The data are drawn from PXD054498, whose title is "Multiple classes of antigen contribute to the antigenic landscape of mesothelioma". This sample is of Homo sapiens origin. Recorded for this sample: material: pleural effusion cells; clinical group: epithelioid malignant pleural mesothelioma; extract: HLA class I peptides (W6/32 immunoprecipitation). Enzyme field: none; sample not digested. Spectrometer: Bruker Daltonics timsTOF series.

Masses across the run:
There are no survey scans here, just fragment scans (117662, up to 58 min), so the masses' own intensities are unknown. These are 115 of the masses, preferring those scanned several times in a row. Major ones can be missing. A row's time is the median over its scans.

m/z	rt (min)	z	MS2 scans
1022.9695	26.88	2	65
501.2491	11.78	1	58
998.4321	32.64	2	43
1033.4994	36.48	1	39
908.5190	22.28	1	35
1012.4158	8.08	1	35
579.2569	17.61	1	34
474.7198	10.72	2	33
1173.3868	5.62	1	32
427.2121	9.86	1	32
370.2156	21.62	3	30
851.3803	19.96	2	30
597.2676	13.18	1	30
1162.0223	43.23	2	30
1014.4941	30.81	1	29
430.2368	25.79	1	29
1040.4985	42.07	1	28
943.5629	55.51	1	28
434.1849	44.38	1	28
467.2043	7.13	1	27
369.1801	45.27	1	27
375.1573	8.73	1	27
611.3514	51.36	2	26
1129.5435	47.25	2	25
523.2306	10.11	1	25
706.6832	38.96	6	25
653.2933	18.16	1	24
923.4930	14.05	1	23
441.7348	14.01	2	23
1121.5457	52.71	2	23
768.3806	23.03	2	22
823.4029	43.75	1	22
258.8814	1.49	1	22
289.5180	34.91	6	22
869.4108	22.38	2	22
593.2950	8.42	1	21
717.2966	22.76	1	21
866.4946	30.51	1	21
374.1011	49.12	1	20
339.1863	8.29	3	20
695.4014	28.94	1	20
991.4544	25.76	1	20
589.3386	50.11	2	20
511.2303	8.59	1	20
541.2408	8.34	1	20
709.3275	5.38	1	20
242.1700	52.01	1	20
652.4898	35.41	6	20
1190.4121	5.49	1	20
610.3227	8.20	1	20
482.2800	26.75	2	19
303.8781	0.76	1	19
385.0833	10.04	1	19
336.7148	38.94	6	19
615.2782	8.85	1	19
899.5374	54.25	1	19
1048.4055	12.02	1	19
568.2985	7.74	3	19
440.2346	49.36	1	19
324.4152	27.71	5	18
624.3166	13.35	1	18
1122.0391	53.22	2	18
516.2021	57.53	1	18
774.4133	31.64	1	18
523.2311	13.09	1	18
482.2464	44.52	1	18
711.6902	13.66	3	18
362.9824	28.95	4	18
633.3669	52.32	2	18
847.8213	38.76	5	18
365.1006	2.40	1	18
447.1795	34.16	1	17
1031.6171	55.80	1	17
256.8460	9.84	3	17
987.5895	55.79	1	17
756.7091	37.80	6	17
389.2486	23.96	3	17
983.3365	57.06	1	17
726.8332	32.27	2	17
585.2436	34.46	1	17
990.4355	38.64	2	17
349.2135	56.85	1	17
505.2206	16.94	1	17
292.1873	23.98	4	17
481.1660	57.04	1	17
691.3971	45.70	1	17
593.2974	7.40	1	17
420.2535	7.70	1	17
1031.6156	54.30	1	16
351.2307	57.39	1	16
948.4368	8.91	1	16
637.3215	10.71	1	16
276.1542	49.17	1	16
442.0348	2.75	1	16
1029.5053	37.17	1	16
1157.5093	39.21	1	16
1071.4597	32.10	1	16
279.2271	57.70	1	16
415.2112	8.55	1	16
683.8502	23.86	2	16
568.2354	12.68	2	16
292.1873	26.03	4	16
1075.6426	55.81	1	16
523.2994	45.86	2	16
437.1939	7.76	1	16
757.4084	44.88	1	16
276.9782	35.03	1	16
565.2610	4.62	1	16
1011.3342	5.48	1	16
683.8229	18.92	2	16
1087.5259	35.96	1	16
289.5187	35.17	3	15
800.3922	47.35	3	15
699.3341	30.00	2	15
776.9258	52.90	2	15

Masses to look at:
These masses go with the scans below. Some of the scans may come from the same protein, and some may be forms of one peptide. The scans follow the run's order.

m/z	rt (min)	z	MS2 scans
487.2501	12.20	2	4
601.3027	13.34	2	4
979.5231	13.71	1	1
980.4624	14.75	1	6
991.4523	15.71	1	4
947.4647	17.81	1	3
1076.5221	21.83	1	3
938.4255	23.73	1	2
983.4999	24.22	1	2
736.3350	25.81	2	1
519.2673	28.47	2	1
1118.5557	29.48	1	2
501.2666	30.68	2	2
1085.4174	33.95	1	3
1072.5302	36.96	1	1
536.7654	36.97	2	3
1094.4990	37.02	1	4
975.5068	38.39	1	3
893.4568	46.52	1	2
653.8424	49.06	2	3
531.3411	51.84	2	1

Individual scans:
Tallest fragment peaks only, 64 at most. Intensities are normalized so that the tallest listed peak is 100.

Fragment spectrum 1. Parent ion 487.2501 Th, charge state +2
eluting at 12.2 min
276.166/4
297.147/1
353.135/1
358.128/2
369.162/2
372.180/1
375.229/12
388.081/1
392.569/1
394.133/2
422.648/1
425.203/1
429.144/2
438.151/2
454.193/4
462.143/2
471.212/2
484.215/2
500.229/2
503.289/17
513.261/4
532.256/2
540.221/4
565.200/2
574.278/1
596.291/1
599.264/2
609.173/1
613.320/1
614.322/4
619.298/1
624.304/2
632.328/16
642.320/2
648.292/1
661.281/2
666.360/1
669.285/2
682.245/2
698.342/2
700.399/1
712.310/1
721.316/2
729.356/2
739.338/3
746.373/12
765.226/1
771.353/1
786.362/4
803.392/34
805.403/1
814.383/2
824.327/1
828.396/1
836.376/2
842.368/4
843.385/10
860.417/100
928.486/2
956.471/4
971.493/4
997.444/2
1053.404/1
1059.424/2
What it could be: unidentified

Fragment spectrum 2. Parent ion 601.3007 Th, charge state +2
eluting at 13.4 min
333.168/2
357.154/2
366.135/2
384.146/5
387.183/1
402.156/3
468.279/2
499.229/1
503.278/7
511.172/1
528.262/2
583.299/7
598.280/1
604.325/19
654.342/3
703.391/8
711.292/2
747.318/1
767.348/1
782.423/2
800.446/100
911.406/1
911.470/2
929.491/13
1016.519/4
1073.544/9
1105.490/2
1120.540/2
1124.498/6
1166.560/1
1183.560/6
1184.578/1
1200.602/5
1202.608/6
What it could be: none found

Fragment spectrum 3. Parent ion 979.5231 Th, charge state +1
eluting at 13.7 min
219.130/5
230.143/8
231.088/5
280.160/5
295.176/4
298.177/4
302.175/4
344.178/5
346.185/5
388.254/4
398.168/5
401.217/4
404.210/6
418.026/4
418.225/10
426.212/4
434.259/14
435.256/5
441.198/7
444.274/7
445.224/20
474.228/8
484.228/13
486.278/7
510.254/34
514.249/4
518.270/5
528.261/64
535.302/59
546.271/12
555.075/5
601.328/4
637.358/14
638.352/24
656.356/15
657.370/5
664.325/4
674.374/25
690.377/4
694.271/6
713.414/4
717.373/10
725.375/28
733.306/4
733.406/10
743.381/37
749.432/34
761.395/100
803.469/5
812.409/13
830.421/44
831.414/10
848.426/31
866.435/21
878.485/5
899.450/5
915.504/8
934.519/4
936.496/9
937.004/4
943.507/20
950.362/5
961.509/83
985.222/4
What it could be: {"TELTTKSSL": "secure, 99%"}
Source protein: Putative E3 ubiquitin-protein ligase makorin-4 (MKRN4P, Q13434) (or a close relative)
Explained peaks:
219.130	y2
434.259	y4
535.302	y5
749.432	y7
344.178	b3
445.224	b4
546.271	b5
761.395	b7
848.426	b8
528.261	b5-H2O
656.356	b6-H2O
743.381	b7-H2O
830.421	b8-H2O
518.270	a5
733.406	a7
961.509	precursor-H2O
230.143	int(TK)
404.210	int(TKSS)
418.225	int(TTKS)
444.274	int(LTTK)
435.256	y4 isotope
657.370	b6-H2O isotope
831.414	b8-H2O isotope

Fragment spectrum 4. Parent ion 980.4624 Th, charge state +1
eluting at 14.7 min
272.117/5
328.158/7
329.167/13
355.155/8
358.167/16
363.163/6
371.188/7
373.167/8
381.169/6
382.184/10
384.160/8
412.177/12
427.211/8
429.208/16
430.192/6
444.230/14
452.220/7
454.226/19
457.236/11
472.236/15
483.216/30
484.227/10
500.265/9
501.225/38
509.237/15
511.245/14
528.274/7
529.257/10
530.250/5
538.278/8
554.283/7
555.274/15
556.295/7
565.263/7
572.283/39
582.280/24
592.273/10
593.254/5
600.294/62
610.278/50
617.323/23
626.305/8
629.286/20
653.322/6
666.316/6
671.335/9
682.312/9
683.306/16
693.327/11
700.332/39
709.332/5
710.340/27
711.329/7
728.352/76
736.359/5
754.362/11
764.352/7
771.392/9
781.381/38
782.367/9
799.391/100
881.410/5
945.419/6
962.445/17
What it could be: {"VGDVTGAQAY": "secure, 99%"}
Source protein: Interferon-induced transmembrane protein 2 (IFITM2, Q01629) (or a close relative)
Explained peaks:
381.169	y3
452.220	y4
509.237	y5
610.278	y6
709.332	y7
881.410	y9
272.117	b3
371.188	b4
472.236	b5
529.257	b6
600.294	b7
728.352	b8
799.391	b9
363.163	y3-H2O
592.273	y6-H2O
593.254	y6-NH3
454.226	b5-H2O
511.245	b6-H2O
582.280	b7-H2O
710.340	b8-H2O
711.329	b8-NH3
781.381	b9-H2O
782.367	b9-NH3
771.392	a9
962.445	precursor-H2O
328.158	int(GAQA)
358.167	int(TGAQ)
373.167	int(GDVT)

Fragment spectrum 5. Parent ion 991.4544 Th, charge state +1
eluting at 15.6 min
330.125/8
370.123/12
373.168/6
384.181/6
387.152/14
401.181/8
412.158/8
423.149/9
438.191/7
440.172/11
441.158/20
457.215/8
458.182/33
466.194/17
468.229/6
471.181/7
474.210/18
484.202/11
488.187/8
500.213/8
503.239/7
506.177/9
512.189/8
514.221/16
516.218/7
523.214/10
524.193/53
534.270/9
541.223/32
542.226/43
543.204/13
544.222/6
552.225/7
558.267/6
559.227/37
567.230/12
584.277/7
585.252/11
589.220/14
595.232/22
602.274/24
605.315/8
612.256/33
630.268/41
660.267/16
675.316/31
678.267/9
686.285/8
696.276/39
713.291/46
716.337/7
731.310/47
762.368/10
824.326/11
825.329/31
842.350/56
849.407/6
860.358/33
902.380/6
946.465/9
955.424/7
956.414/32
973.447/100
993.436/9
What it could be: {"QEEATATEL": "secure, 99%"}
Source protein: Putative E3 ubiquitin-protein ligase makorin-4 (MKRN4P, Q13434) (or a close relative)
Explained peaks:
534.270	y5
605.315	y6
387.152	b3
458.182	b4
559.227	b5
630.268	b6
731.310	b7
860.358	b8
716.337	y7-H2O
440.172	b4-H2O
441.158	b4-NH3
541.223	b5-H2O
612.256	b6-H2O
713.291	b7-H2O
842.350	b8-H2O
602.274	a6
973.447	precursor-H2O
330.125	int(EEA)
373.168	int(EATA)

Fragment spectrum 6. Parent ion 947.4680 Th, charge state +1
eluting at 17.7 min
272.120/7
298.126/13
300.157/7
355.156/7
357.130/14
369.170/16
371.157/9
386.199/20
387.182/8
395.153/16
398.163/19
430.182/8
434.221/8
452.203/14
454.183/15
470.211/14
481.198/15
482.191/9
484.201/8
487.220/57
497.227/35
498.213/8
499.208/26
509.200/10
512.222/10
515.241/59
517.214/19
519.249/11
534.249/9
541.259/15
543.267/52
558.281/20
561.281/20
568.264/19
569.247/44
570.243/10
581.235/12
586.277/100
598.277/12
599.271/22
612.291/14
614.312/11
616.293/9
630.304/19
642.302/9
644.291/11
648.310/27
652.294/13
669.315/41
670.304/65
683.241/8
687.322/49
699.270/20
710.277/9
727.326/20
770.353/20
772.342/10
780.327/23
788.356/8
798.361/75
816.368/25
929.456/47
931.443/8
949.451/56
What it could be: {"AEVSQATEL": "secure, 99%"}
Source protein: Leucine-rich repeat-containing protein 1 (LRRC1, Q9BTT6)
Explained peaks:
561.281	y5
648.310	y6
300.157	b3
387.182	b4
515.241	b5
586.277	b6
687.322	b7
816.368	b8
543.267	y5-H2O
630.304	y6-H2O
369.170	b4-H2O
497.227	b5-H2O
498.213	b5-NH3
568.264	b6-H2O
569.247	b6-NH3
669.315	b7-H2O
670.304	b7-NH3
798.361	b8-H2O
558.281	a6
929.456	precursor-H2O
386.199	int(VSQA)
430.182	int(QATE)
570.243	b6-NH3 isotope

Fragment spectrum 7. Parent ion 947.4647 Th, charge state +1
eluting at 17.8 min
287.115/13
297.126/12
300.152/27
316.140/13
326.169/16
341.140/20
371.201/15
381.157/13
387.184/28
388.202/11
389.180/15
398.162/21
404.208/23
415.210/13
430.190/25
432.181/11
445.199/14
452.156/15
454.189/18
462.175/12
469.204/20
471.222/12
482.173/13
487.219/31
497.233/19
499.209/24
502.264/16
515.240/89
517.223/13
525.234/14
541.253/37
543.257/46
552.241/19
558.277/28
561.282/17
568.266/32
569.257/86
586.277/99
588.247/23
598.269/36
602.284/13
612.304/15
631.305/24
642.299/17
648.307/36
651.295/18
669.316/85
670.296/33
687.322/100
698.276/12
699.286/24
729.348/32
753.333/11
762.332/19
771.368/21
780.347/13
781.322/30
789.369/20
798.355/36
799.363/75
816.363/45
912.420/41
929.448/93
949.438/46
Same precursor as scan 6 and at about the same time. The peaks in common include that scan's b3, b4, b5, b6, b7, b8, y5 and y6.
What it could be: {"AEVSQATEL": "secure, 99%"}
Source protein: Leucine-rich repeat-containing protein 1 (LRRC1, Q9BTT6)
Explained peaks:
561.282	y5
648.307	y6
300.152	b3
387.184	b4
515.240	b5
586.277	b6
687.322	b7
816.363	b8
415.210	y4-H2O
497.233	b5-H2O
568.266	b6-H2O
669.316	b7-H2O
670.296	b7-NH3
798.355	b8-H2O
558.277	a6
929.448	precursor-H2O
430.190	int(QATE)

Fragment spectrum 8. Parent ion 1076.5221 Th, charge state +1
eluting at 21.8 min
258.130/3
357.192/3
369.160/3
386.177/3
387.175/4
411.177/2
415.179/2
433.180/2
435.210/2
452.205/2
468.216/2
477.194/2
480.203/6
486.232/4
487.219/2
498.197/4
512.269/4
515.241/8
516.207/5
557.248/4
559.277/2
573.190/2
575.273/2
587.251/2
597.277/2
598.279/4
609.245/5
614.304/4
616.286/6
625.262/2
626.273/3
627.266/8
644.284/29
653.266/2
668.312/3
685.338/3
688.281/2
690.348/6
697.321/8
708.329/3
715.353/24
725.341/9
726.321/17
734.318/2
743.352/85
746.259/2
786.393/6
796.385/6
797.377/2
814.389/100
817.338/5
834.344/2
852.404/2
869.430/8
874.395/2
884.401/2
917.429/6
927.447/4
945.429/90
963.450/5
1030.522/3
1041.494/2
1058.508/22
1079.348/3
What it could be: {"KEEQEVAML": "secure, 99%"}
Source protein: Interferon-induced transmembrane protein 2 (IFITM2, Q01629)
Explained peaks:
690.348	y6
515.241	b4
644.284	b5
743.352	b6
814.389	b7
945.429	b8
626.273	b5-H2O
725.341	b6-H2O
726.321	b6-NH3
796.385	b7-H2O
616.286	a5
715.353	a6
786.393	a7
917.429	a8
1058.508	precursor-H2O
797.377	b7-H2O isotope

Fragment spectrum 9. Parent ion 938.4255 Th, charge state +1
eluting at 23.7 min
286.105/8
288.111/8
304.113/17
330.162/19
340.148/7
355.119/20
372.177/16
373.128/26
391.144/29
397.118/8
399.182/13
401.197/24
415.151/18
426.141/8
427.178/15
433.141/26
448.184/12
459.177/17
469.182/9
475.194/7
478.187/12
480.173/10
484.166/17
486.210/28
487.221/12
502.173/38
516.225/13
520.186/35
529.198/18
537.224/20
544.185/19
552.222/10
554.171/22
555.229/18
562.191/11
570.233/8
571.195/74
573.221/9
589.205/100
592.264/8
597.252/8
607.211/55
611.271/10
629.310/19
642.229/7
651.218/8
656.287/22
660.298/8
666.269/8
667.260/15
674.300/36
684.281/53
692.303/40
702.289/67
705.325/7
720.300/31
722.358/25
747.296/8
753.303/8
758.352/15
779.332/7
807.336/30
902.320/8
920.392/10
What it could be: {"SESSESISL": "favoured, 75%", "SESSESLLS": "outside chance, 20%"}
Source protein: BSD domain-containing protein 1 (BSDC1, Q9NW68), if the peptide is right
Explained peaks for the leading candidate:
722.358	y7
304.113	b3
391.144	b4
520.186	b5
607.211	b6
720.300	b7
807.336	b8
373.128	b4-H2O
502.173	b5-H2O
589.205	b6-H2O
702.289	b7-H2O
692.303	a7
779.332	a8
Another precursor seems to contribute: LTDAIDEY (1+, m/z 939.43): b3 330.162, b4 401.197, b6 629.310, b7 758.352

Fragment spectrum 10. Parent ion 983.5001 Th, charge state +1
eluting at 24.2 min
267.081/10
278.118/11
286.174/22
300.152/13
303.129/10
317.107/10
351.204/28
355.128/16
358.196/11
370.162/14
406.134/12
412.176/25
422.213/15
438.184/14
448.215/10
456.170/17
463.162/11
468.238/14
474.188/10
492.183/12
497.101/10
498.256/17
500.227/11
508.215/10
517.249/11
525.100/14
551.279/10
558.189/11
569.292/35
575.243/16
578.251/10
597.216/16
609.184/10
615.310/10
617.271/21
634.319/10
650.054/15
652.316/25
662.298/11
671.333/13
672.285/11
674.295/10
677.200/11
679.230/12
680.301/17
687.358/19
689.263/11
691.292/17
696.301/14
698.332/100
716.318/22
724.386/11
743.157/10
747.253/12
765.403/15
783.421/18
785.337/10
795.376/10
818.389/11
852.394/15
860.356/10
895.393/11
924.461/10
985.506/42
What it could be: {"AEPAVTEPGL": "secure, 99%"}
Source protein: DNA methyltransferase 1-associated protein 1 (DMAP1, Q9NPF5)
Explained peaks:
286.174	y3
615.310	y6
783.421	y8
468.238	b5
569.292	b6
698.332	b7
795.376	b8
852.394	b9
498.256	y5-H2O
765.403	y8-H2O
551.279	b6-H2O
680.301	b7-H2O

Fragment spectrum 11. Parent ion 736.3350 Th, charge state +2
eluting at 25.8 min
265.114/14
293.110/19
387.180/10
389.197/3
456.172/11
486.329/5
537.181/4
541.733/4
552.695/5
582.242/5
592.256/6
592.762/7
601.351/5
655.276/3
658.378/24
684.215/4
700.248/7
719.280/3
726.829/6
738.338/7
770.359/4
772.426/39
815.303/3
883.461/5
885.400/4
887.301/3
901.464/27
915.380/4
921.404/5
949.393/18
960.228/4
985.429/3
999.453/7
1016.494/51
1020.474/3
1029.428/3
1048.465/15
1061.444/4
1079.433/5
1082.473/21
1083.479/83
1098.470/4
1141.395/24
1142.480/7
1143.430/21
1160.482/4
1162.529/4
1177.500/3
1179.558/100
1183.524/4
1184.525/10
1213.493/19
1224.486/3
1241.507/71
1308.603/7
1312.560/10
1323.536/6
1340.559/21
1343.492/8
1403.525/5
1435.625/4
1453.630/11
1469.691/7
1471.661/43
What it could be: {"YEYDENGDRVVL": "secure, 99%"}
Source protein: Mitogen-activated protein kinase kinase kinase 5 (MAP3K5, Q99683)
Explained peaks:
486.329	y4
601.351	y5
658.378	y6
772.426	y7
901.464	y8
1016.494	y9
1179.558	y10
1308.603	y11
293.110	b2
456.172	b3
700.248	b5
1241.507	b10
1340.559	b11
883.461	y8-H2O
999.453	y9-NH3
1162.529	y10-NH3
1224.486	b10-NH3
1323.536	b11-NH3
265.114	a2
1213.493	a10
1312.560	a11
1471.661	precursor
537.181	int(EYDE)

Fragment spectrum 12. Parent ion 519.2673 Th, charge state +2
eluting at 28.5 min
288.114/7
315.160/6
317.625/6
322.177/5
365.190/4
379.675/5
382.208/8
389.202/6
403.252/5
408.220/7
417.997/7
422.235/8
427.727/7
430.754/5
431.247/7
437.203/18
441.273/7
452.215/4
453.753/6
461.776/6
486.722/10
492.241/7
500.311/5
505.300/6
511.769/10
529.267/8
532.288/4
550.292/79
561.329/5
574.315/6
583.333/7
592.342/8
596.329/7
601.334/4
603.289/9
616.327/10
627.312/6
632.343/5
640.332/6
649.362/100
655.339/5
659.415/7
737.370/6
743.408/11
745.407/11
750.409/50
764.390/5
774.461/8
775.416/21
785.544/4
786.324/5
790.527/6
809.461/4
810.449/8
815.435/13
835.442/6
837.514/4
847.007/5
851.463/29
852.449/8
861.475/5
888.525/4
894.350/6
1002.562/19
What it could be: {"GETTVLDRF": "secure, 99%"}
Source protein: Mitogen-activated protein kinase kinase kinase 5 (MAP3K5, Q99683)
Explained peaks:
322.177	y2
437.203	y3
550.292	y4
649.362	y5
750.409	y6
851.463	y7
288.114	b3
601.334	b6
532.288	y4-H2O
632.343	y5-NH3
427.727	b8-H2O^2+

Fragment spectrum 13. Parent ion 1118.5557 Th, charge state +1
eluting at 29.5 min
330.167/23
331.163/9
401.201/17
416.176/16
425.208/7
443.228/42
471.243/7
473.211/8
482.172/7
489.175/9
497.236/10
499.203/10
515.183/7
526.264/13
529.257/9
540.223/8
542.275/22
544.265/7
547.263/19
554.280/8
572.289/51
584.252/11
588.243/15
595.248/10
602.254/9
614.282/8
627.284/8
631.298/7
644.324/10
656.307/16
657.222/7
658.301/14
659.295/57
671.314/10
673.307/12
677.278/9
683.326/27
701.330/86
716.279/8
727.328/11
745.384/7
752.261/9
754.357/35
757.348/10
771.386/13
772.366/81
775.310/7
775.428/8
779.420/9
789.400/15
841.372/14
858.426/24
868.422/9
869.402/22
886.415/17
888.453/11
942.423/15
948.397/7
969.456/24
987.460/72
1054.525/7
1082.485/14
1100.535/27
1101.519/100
What it could be: {"TEVLEEANTL": "secure, 99%"}
Source protein: Non-structural maintenance of chromosomes element 4 homolog A (NSMCE4A, Q9NXX6)
Explained peaks:
547.263	y5
789.400	y7
888.453	y8
330.167	b3
572.289	b5
701.330	b6
772.366	b7
886.415	b8
987.460	b9
529.257	y5-H2O
658.301	y6-H2O
659.295	y6-NH3
771.386	y7-H2O
554.280	b5-H2O
683.326	b6-H2O
754.357	b7-H2O
868.422	b8-H2O
869.402	b8-NH3
969.456	b9-H2O
858.426	a8
1100.535	precursor-H2O
1101.519	precursor-NH3
416.176	int(EANT)
471.243	int(EVLE)

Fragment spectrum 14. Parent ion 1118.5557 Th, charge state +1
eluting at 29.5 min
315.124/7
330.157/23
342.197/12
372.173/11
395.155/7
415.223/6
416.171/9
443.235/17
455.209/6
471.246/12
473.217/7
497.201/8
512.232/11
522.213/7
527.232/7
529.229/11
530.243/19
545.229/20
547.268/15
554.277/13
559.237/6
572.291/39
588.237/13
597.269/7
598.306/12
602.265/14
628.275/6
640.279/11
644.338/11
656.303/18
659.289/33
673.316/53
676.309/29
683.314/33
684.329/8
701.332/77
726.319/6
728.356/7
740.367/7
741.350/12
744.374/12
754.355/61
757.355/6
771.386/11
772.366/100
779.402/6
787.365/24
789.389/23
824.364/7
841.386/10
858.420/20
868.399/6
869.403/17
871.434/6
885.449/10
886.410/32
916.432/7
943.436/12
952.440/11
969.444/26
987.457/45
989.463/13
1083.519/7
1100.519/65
The same precursor as scan 13 and at about the same time. Shared peaks include that scan's b5, b6, b7, b8, b9, y5 and y7.
What it could be: {"TEVLEEANTL": "secure, 99%"}
Source protein: Non-structural maintenance of chromosomes element 4 homolog A (NSMCE4A, Q9NXX6)
Explained peaks:
547.268	y5
676.309	y6
789.389	y7
330.157	b3
572.291	b5
701.332	b6
772.366	b7
886.410	b8
987.457	b9
530.243	y5-NH3
659.289	y6-NH3
771.386	y7-H2O
871.434	y8-NH3
554.277	b5-H2O
683.314	b6-H2O
754.355	b7-H2O
868.399	b8-H2O
969.444	b9-H2O
744.374	a7
858.420	a8
315.124	int(EAN)
342.197	int(EVL)
372.173	int(LEE)
416.171	int(EANT)
471.246	int(EVLE)
684.329	b6-H2O isotope

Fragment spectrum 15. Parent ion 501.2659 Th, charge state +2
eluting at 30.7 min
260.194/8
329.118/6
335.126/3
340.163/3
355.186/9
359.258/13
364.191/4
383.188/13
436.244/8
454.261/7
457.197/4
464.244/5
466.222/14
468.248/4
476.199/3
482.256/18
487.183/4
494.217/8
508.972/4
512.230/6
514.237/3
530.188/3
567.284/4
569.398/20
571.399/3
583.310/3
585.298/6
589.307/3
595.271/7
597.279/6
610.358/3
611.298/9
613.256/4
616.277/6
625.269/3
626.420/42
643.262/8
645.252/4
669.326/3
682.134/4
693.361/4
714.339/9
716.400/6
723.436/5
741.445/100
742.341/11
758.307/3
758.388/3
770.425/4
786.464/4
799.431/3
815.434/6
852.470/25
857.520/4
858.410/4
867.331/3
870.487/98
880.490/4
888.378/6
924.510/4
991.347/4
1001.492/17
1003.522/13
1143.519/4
What it could be: {"MEDGPIVKL": "secure, 99%"}
Source protein: DNA-directed RNA polymerase III subunit RPC2 (POLR3B, Q9NW08)
Explained peaks:
260.194	y2
569.398	y5
626.420	y6
741.445	y7
870.487	y8
530.188	b5
742.341	b7
723.436	y7-H2O
852.470	y8-H2O
714.339	a7
383.188	int(DGPI)

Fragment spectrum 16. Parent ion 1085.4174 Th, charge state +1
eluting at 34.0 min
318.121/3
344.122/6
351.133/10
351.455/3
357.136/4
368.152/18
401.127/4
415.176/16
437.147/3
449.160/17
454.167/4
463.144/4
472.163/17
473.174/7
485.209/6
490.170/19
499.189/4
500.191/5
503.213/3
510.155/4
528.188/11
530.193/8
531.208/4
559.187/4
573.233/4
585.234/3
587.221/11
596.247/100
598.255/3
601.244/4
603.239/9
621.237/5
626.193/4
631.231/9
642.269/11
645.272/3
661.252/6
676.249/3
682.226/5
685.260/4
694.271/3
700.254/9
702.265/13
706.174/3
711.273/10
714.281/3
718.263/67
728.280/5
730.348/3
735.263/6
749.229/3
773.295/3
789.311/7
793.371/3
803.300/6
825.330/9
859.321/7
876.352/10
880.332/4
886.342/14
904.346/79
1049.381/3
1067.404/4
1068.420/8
What it could be: {"TSDADPMWY": "secure, 99%"}
Source protein: DNA-directed RNA polymerase III subunit RPC2 (POLR3B, Q9NW08)
Explained peaks:
368.152	y2
499.189	y3
596.247	y4
711.273	y5
490.170	b5
587.221	b6
718.263	b7
904.346	b8
357.136	b4-H2O
472.163	b5-H2O
700.254	b7-H2O
886.342	b8-H2O
876.352	a8
1067.404	precursor-H2O
318.121	int(MW)
344.122	int(DPM)
415.176	int(PMW)
530.193	int(DPMW)
473.174	b5-H2O isotope

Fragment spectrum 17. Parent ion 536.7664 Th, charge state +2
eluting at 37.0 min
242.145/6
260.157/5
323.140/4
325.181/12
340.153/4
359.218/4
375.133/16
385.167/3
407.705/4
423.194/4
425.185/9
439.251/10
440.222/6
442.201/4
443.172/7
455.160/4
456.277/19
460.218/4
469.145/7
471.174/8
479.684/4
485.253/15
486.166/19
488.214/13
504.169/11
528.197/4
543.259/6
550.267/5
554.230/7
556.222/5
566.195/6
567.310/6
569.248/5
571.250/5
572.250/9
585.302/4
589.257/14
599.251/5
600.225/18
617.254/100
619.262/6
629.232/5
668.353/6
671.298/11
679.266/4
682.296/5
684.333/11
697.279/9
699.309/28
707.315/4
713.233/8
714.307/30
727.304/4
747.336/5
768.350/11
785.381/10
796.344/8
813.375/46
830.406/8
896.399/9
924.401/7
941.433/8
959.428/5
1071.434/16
What it could be: {"IEMNEPVQL": "secure, 99%"}
Source protein: Proliferating cell nuclear antigen (PCNA, P12004)
Explained peaks:
260.157	y2
456.277	y4
830.406	y7
959.428	y8
488.214	b4
617.254	b5
714.307	b6
813.375	b7
941.433	b8
242.145	y2-H2O
439.251	y4-NH3
567.310	y5-H2O
599.251	b5-H2O
600.225	b5-NH3
697.279	b6-NH3
796.344	b7-NH3
924.401	b8-NH3
460.218	a4
589.257	a5
785.381	a7
325.181	int(PVQ)
375.133	int(EMN)
504.169	int(EMNE)

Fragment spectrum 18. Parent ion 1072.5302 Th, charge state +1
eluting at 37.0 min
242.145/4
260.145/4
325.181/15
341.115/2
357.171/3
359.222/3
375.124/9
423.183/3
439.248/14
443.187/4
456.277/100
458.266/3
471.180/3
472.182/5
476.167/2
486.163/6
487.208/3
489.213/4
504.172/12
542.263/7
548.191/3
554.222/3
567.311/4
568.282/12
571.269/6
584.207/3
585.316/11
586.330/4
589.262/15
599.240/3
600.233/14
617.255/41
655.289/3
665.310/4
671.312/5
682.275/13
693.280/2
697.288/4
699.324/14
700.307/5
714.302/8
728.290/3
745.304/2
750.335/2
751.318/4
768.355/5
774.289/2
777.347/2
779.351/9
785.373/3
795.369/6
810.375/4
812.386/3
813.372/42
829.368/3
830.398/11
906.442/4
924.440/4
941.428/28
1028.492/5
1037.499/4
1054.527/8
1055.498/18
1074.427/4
The same neutral mass as scan 17, at another charge and at about the same time. The peaks in common include scan 17's b5, b6, b7, b8, y4 and y7.
What it could be: {"IEMNEPVQL": "secure, 99%"}
Source protein: Proliferating cell nuclear antigen (PCNA, P12004)
Explained peaks:
359.222	y3
456.277	y4
585.316	y5
830.398	y7
617.255	b5
714.302	b6
813.372	b7
941.428	b8
242.145	y2-H2O
439.248	y4-NH3
567.311	y5-H2O
812.386	y7-H2O
471.180	b4-NH3
599.240	b5-H2O
600.233	b5-NH3
795.369	b7-H2O
589.262	a5
785.373	a7
1055.498	precursor-NH3
325.181	int(PVQ)
375.124	int(EMN)
472.182	int(MNEP)
504.172	int(EMNE)

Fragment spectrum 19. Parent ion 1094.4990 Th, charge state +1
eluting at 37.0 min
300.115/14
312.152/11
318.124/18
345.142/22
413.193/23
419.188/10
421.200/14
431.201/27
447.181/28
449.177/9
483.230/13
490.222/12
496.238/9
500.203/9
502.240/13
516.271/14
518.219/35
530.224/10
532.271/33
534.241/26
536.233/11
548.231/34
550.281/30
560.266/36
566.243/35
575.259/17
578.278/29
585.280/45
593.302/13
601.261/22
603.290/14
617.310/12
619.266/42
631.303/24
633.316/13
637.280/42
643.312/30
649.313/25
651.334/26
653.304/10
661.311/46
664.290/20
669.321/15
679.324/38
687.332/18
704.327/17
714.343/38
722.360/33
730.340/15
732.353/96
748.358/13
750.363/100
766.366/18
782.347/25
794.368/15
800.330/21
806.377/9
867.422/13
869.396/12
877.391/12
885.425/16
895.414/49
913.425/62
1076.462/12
What it could be: {"LTDTFTAYY": "secure, 99%"}
Source protein: Tubulin polyglutamylase complex subunit 2 (TPGS2, Q68CL5)
Explained peaks:
345.142	y2
664.290	y5
578.278	b5
679.324	b6
750.363	b7
913.425	b8
560.266	b5-H2O
661.311	b6-H2O
732.353	b7-H2O
895.414	b8-H2O
550.281	a5
651.334	a6
722.360	a7
885.425	a8
300.115	int(TDT-H2O)
318.124	int(TDT)
421.200	int(TFTA)

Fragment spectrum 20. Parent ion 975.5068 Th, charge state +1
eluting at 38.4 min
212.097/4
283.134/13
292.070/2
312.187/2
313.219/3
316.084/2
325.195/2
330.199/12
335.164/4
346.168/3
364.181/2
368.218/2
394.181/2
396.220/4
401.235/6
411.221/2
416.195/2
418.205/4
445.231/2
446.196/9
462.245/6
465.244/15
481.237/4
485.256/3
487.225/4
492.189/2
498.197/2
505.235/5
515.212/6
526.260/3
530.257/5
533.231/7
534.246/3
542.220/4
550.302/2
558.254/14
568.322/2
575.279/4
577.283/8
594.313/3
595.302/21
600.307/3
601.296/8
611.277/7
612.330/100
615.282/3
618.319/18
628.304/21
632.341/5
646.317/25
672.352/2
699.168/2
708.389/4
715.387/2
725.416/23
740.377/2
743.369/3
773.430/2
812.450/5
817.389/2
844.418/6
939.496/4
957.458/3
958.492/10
What it could be: {"YSLPNAPTL": "secure, 99%"}
Source protein: Tubulin polyglutamylase complex subunit 2 (TPGS2, Q68CL5)
Explained peaks:
330.199	y3
401.235	y4
612.330	y6
725.416	y7
812.450	y8
364.181	b3
575.279	b5
646.317	b6
743.369	b7
844.418	b8
312.187	y3-H2O
594.313	y6-H2O
595.302	y6-NH3
708.389	y7-NH3
558.254	b5-NH3
628.304	b6-H2O
618.319	a6
958.492	precursor-NH3
283.134	int(PNA)
396.220	int(LPNA)
481.237	int(PNAPT)

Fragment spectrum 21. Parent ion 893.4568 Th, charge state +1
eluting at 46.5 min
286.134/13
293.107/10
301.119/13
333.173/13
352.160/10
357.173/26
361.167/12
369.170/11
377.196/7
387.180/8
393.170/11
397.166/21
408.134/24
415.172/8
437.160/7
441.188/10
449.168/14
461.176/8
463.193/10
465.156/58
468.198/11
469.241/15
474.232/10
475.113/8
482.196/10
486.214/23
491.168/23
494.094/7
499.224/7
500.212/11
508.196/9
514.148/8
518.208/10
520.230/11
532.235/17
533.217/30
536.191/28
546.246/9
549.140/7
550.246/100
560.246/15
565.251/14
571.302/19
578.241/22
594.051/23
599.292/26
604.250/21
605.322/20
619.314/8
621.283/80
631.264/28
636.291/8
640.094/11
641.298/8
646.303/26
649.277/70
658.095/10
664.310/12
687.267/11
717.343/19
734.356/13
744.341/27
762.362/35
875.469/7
What it could be: {"YEDGIALL": "probable, 85%", "YEDQIIL": "outside chance, 5%"}
Source protein: Anaphase-promoting complex subunit 7 (ANAPC7, Q9UJX3)
Explained peaks for the leading candidate:
293.107	b2
408.134	b3
465.156	b4
578.241	b5
649.277	b6
762.362	b7
631.264	b6-H2O
744.341	b7-H2O
437.160	a4
550.246	a5
621.283	a6
734.356	a7
286.134	int(DGI)
357.173	int(DGIA)
415.172	int(EDGI)

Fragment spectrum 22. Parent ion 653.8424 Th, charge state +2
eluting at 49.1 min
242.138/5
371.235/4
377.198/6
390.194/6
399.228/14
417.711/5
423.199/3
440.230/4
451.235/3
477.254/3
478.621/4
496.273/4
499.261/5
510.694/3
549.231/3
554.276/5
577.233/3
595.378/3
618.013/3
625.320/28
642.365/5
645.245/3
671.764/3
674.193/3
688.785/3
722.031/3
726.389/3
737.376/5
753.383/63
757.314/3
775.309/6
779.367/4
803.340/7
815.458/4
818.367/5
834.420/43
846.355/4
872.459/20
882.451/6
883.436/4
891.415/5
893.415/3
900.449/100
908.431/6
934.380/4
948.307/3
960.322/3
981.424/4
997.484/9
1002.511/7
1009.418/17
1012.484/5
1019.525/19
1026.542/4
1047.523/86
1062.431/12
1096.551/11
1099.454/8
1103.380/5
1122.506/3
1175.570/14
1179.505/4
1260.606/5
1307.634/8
What it could be: {"RELPEQFFQL": "secure, 99%"}
Source protein: Leucine-rich repeat-containing protein 1 (LRRC1, Q9BTT6)
Explained peaks:
554.276	y4
908.431	y7
399.228	b3
496.273	b4
625.320	b5
753.383	b6
377.198	b6^2+
900.449	b7
1047.523	b8
1175.570	b9
390.194	y3-NH3
891.415	y7-NH3
882.451	b7-H2O
883.436	b7-NH3
371.235	a3
872.459	a7
1019.525	a8
423.199	int(QFF)

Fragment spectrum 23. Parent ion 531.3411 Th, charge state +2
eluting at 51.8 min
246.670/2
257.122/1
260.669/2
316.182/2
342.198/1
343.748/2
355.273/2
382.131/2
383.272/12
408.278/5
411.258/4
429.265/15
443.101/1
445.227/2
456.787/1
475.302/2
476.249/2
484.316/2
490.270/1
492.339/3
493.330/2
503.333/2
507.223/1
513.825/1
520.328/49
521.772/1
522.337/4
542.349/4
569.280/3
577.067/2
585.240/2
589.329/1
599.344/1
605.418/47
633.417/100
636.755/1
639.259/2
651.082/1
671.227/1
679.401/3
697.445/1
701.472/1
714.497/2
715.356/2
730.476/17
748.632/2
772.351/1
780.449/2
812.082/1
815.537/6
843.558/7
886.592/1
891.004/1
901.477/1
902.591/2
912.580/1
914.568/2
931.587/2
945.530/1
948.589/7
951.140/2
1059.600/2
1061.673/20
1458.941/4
What it could be: {"RLLHLPLSL": "secure, 99%"}
Source protein: Leucine-rich repeat-containing protein 1 (LRRC1, Q9BTT6)
Explained peaks:
429.265	y4
542.349	y5
679.401	y6
383.272	b3
520.328	b4
260.669	b4^2+
633.417	b5
730.476	b6
843.558	b7
411.258	y4-H2O
912.580	b8-H2O
456.787	b8-H2O^2+
355.273	a3
492.339	a4
605.418	a5
522.337	precursor-H2O^2+
1061.673	precursor

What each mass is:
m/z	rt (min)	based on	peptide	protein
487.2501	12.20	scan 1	unassigned	-
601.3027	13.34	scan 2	unassigned	-
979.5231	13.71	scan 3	TELTTKSSL	MKRN4P (or a close relative)
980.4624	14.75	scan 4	VGDVTGAQAY	IFITM2 (or a close relative)
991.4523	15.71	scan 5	QEEATATEL	MKRN4P (or a close relative)
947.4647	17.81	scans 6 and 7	AEVSQATEL	LRRC1
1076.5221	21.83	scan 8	KEEQEVAML	IFITM2
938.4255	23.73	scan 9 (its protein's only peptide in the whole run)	SESSESISL (uncertain)	BSDC1, if the peptide is right (rests on one peptide)
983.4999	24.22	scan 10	AEPAVTEPGL	DMAP1
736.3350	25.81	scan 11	YEYDENGDRVVL	MAP3K5
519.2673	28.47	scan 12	GETTVLDRF	MAP3K5
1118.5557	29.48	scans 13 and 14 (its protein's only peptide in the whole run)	TEVLEEANTL	NSMCE4A (rests on one peptide)
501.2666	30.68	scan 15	MEDGPIVKL	POLR3B
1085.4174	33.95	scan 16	TSDADPMWY	POLR3B
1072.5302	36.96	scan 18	IEMNEPVQL	PCNA
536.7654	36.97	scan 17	IEMNEPVQL	PCNA
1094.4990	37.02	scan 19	LTDTFTAYY	TPGS2
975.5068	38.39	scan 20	YSLPNAPTL	TPGS2
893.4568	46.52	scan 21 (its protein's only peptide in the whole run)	YEDGIALL	ANAPC7 (rests on one peptide)
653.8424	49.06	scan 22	RELPEQFFQL	LRRC1
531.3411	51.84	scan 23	RLLHLPLSL	LRRC1

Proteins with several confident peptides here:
- Scans 3 and 5: 2 peptides of Putative E3 ubiquitin-protein ligase makorin-4 (MKRN4P, Q13434). These scans cover residues 149-163 of its 485 residues. Each could also come from a close relative.
- Scans 4 and 8: 2 peptides of Interferon-induced transmembrane protein 2 (IFITM2, Q01629). These scans cover residues 23-31 and 89-98 of its 132 residues. 1 of the peptides could also come from a close relative.
- Scans 6, 7, 22 and 23: 3 peptides of Leucine-rich repeat-containing protein 1 (LRRC1, Q9BTT6). These scans cover residues 49-58, 352-360 and 369-377 of its 524 residues.
- Scans 11 and 12: 2 peptides of Mitogen-activated protein kinase kinase kinase 5 (MAP3K5, Q99683). These scans cover residues 138-146 and 675-686 of its 1374 residues.
- Scans 15 and 16: 2 peptides of DNA-directed RNA polymerase III subunit RPC2 (POLR3B, Q9NW08). These scans cover residues 66-74 and 506-514 of its 1133 residues.
- Scans 19 and 20: 2 peptides of Tubulin polyglutamylase complex subunit 2 (TPGS2, Q68CL5). These scans cover residues 110-118 and 185-193 of its 300 residues.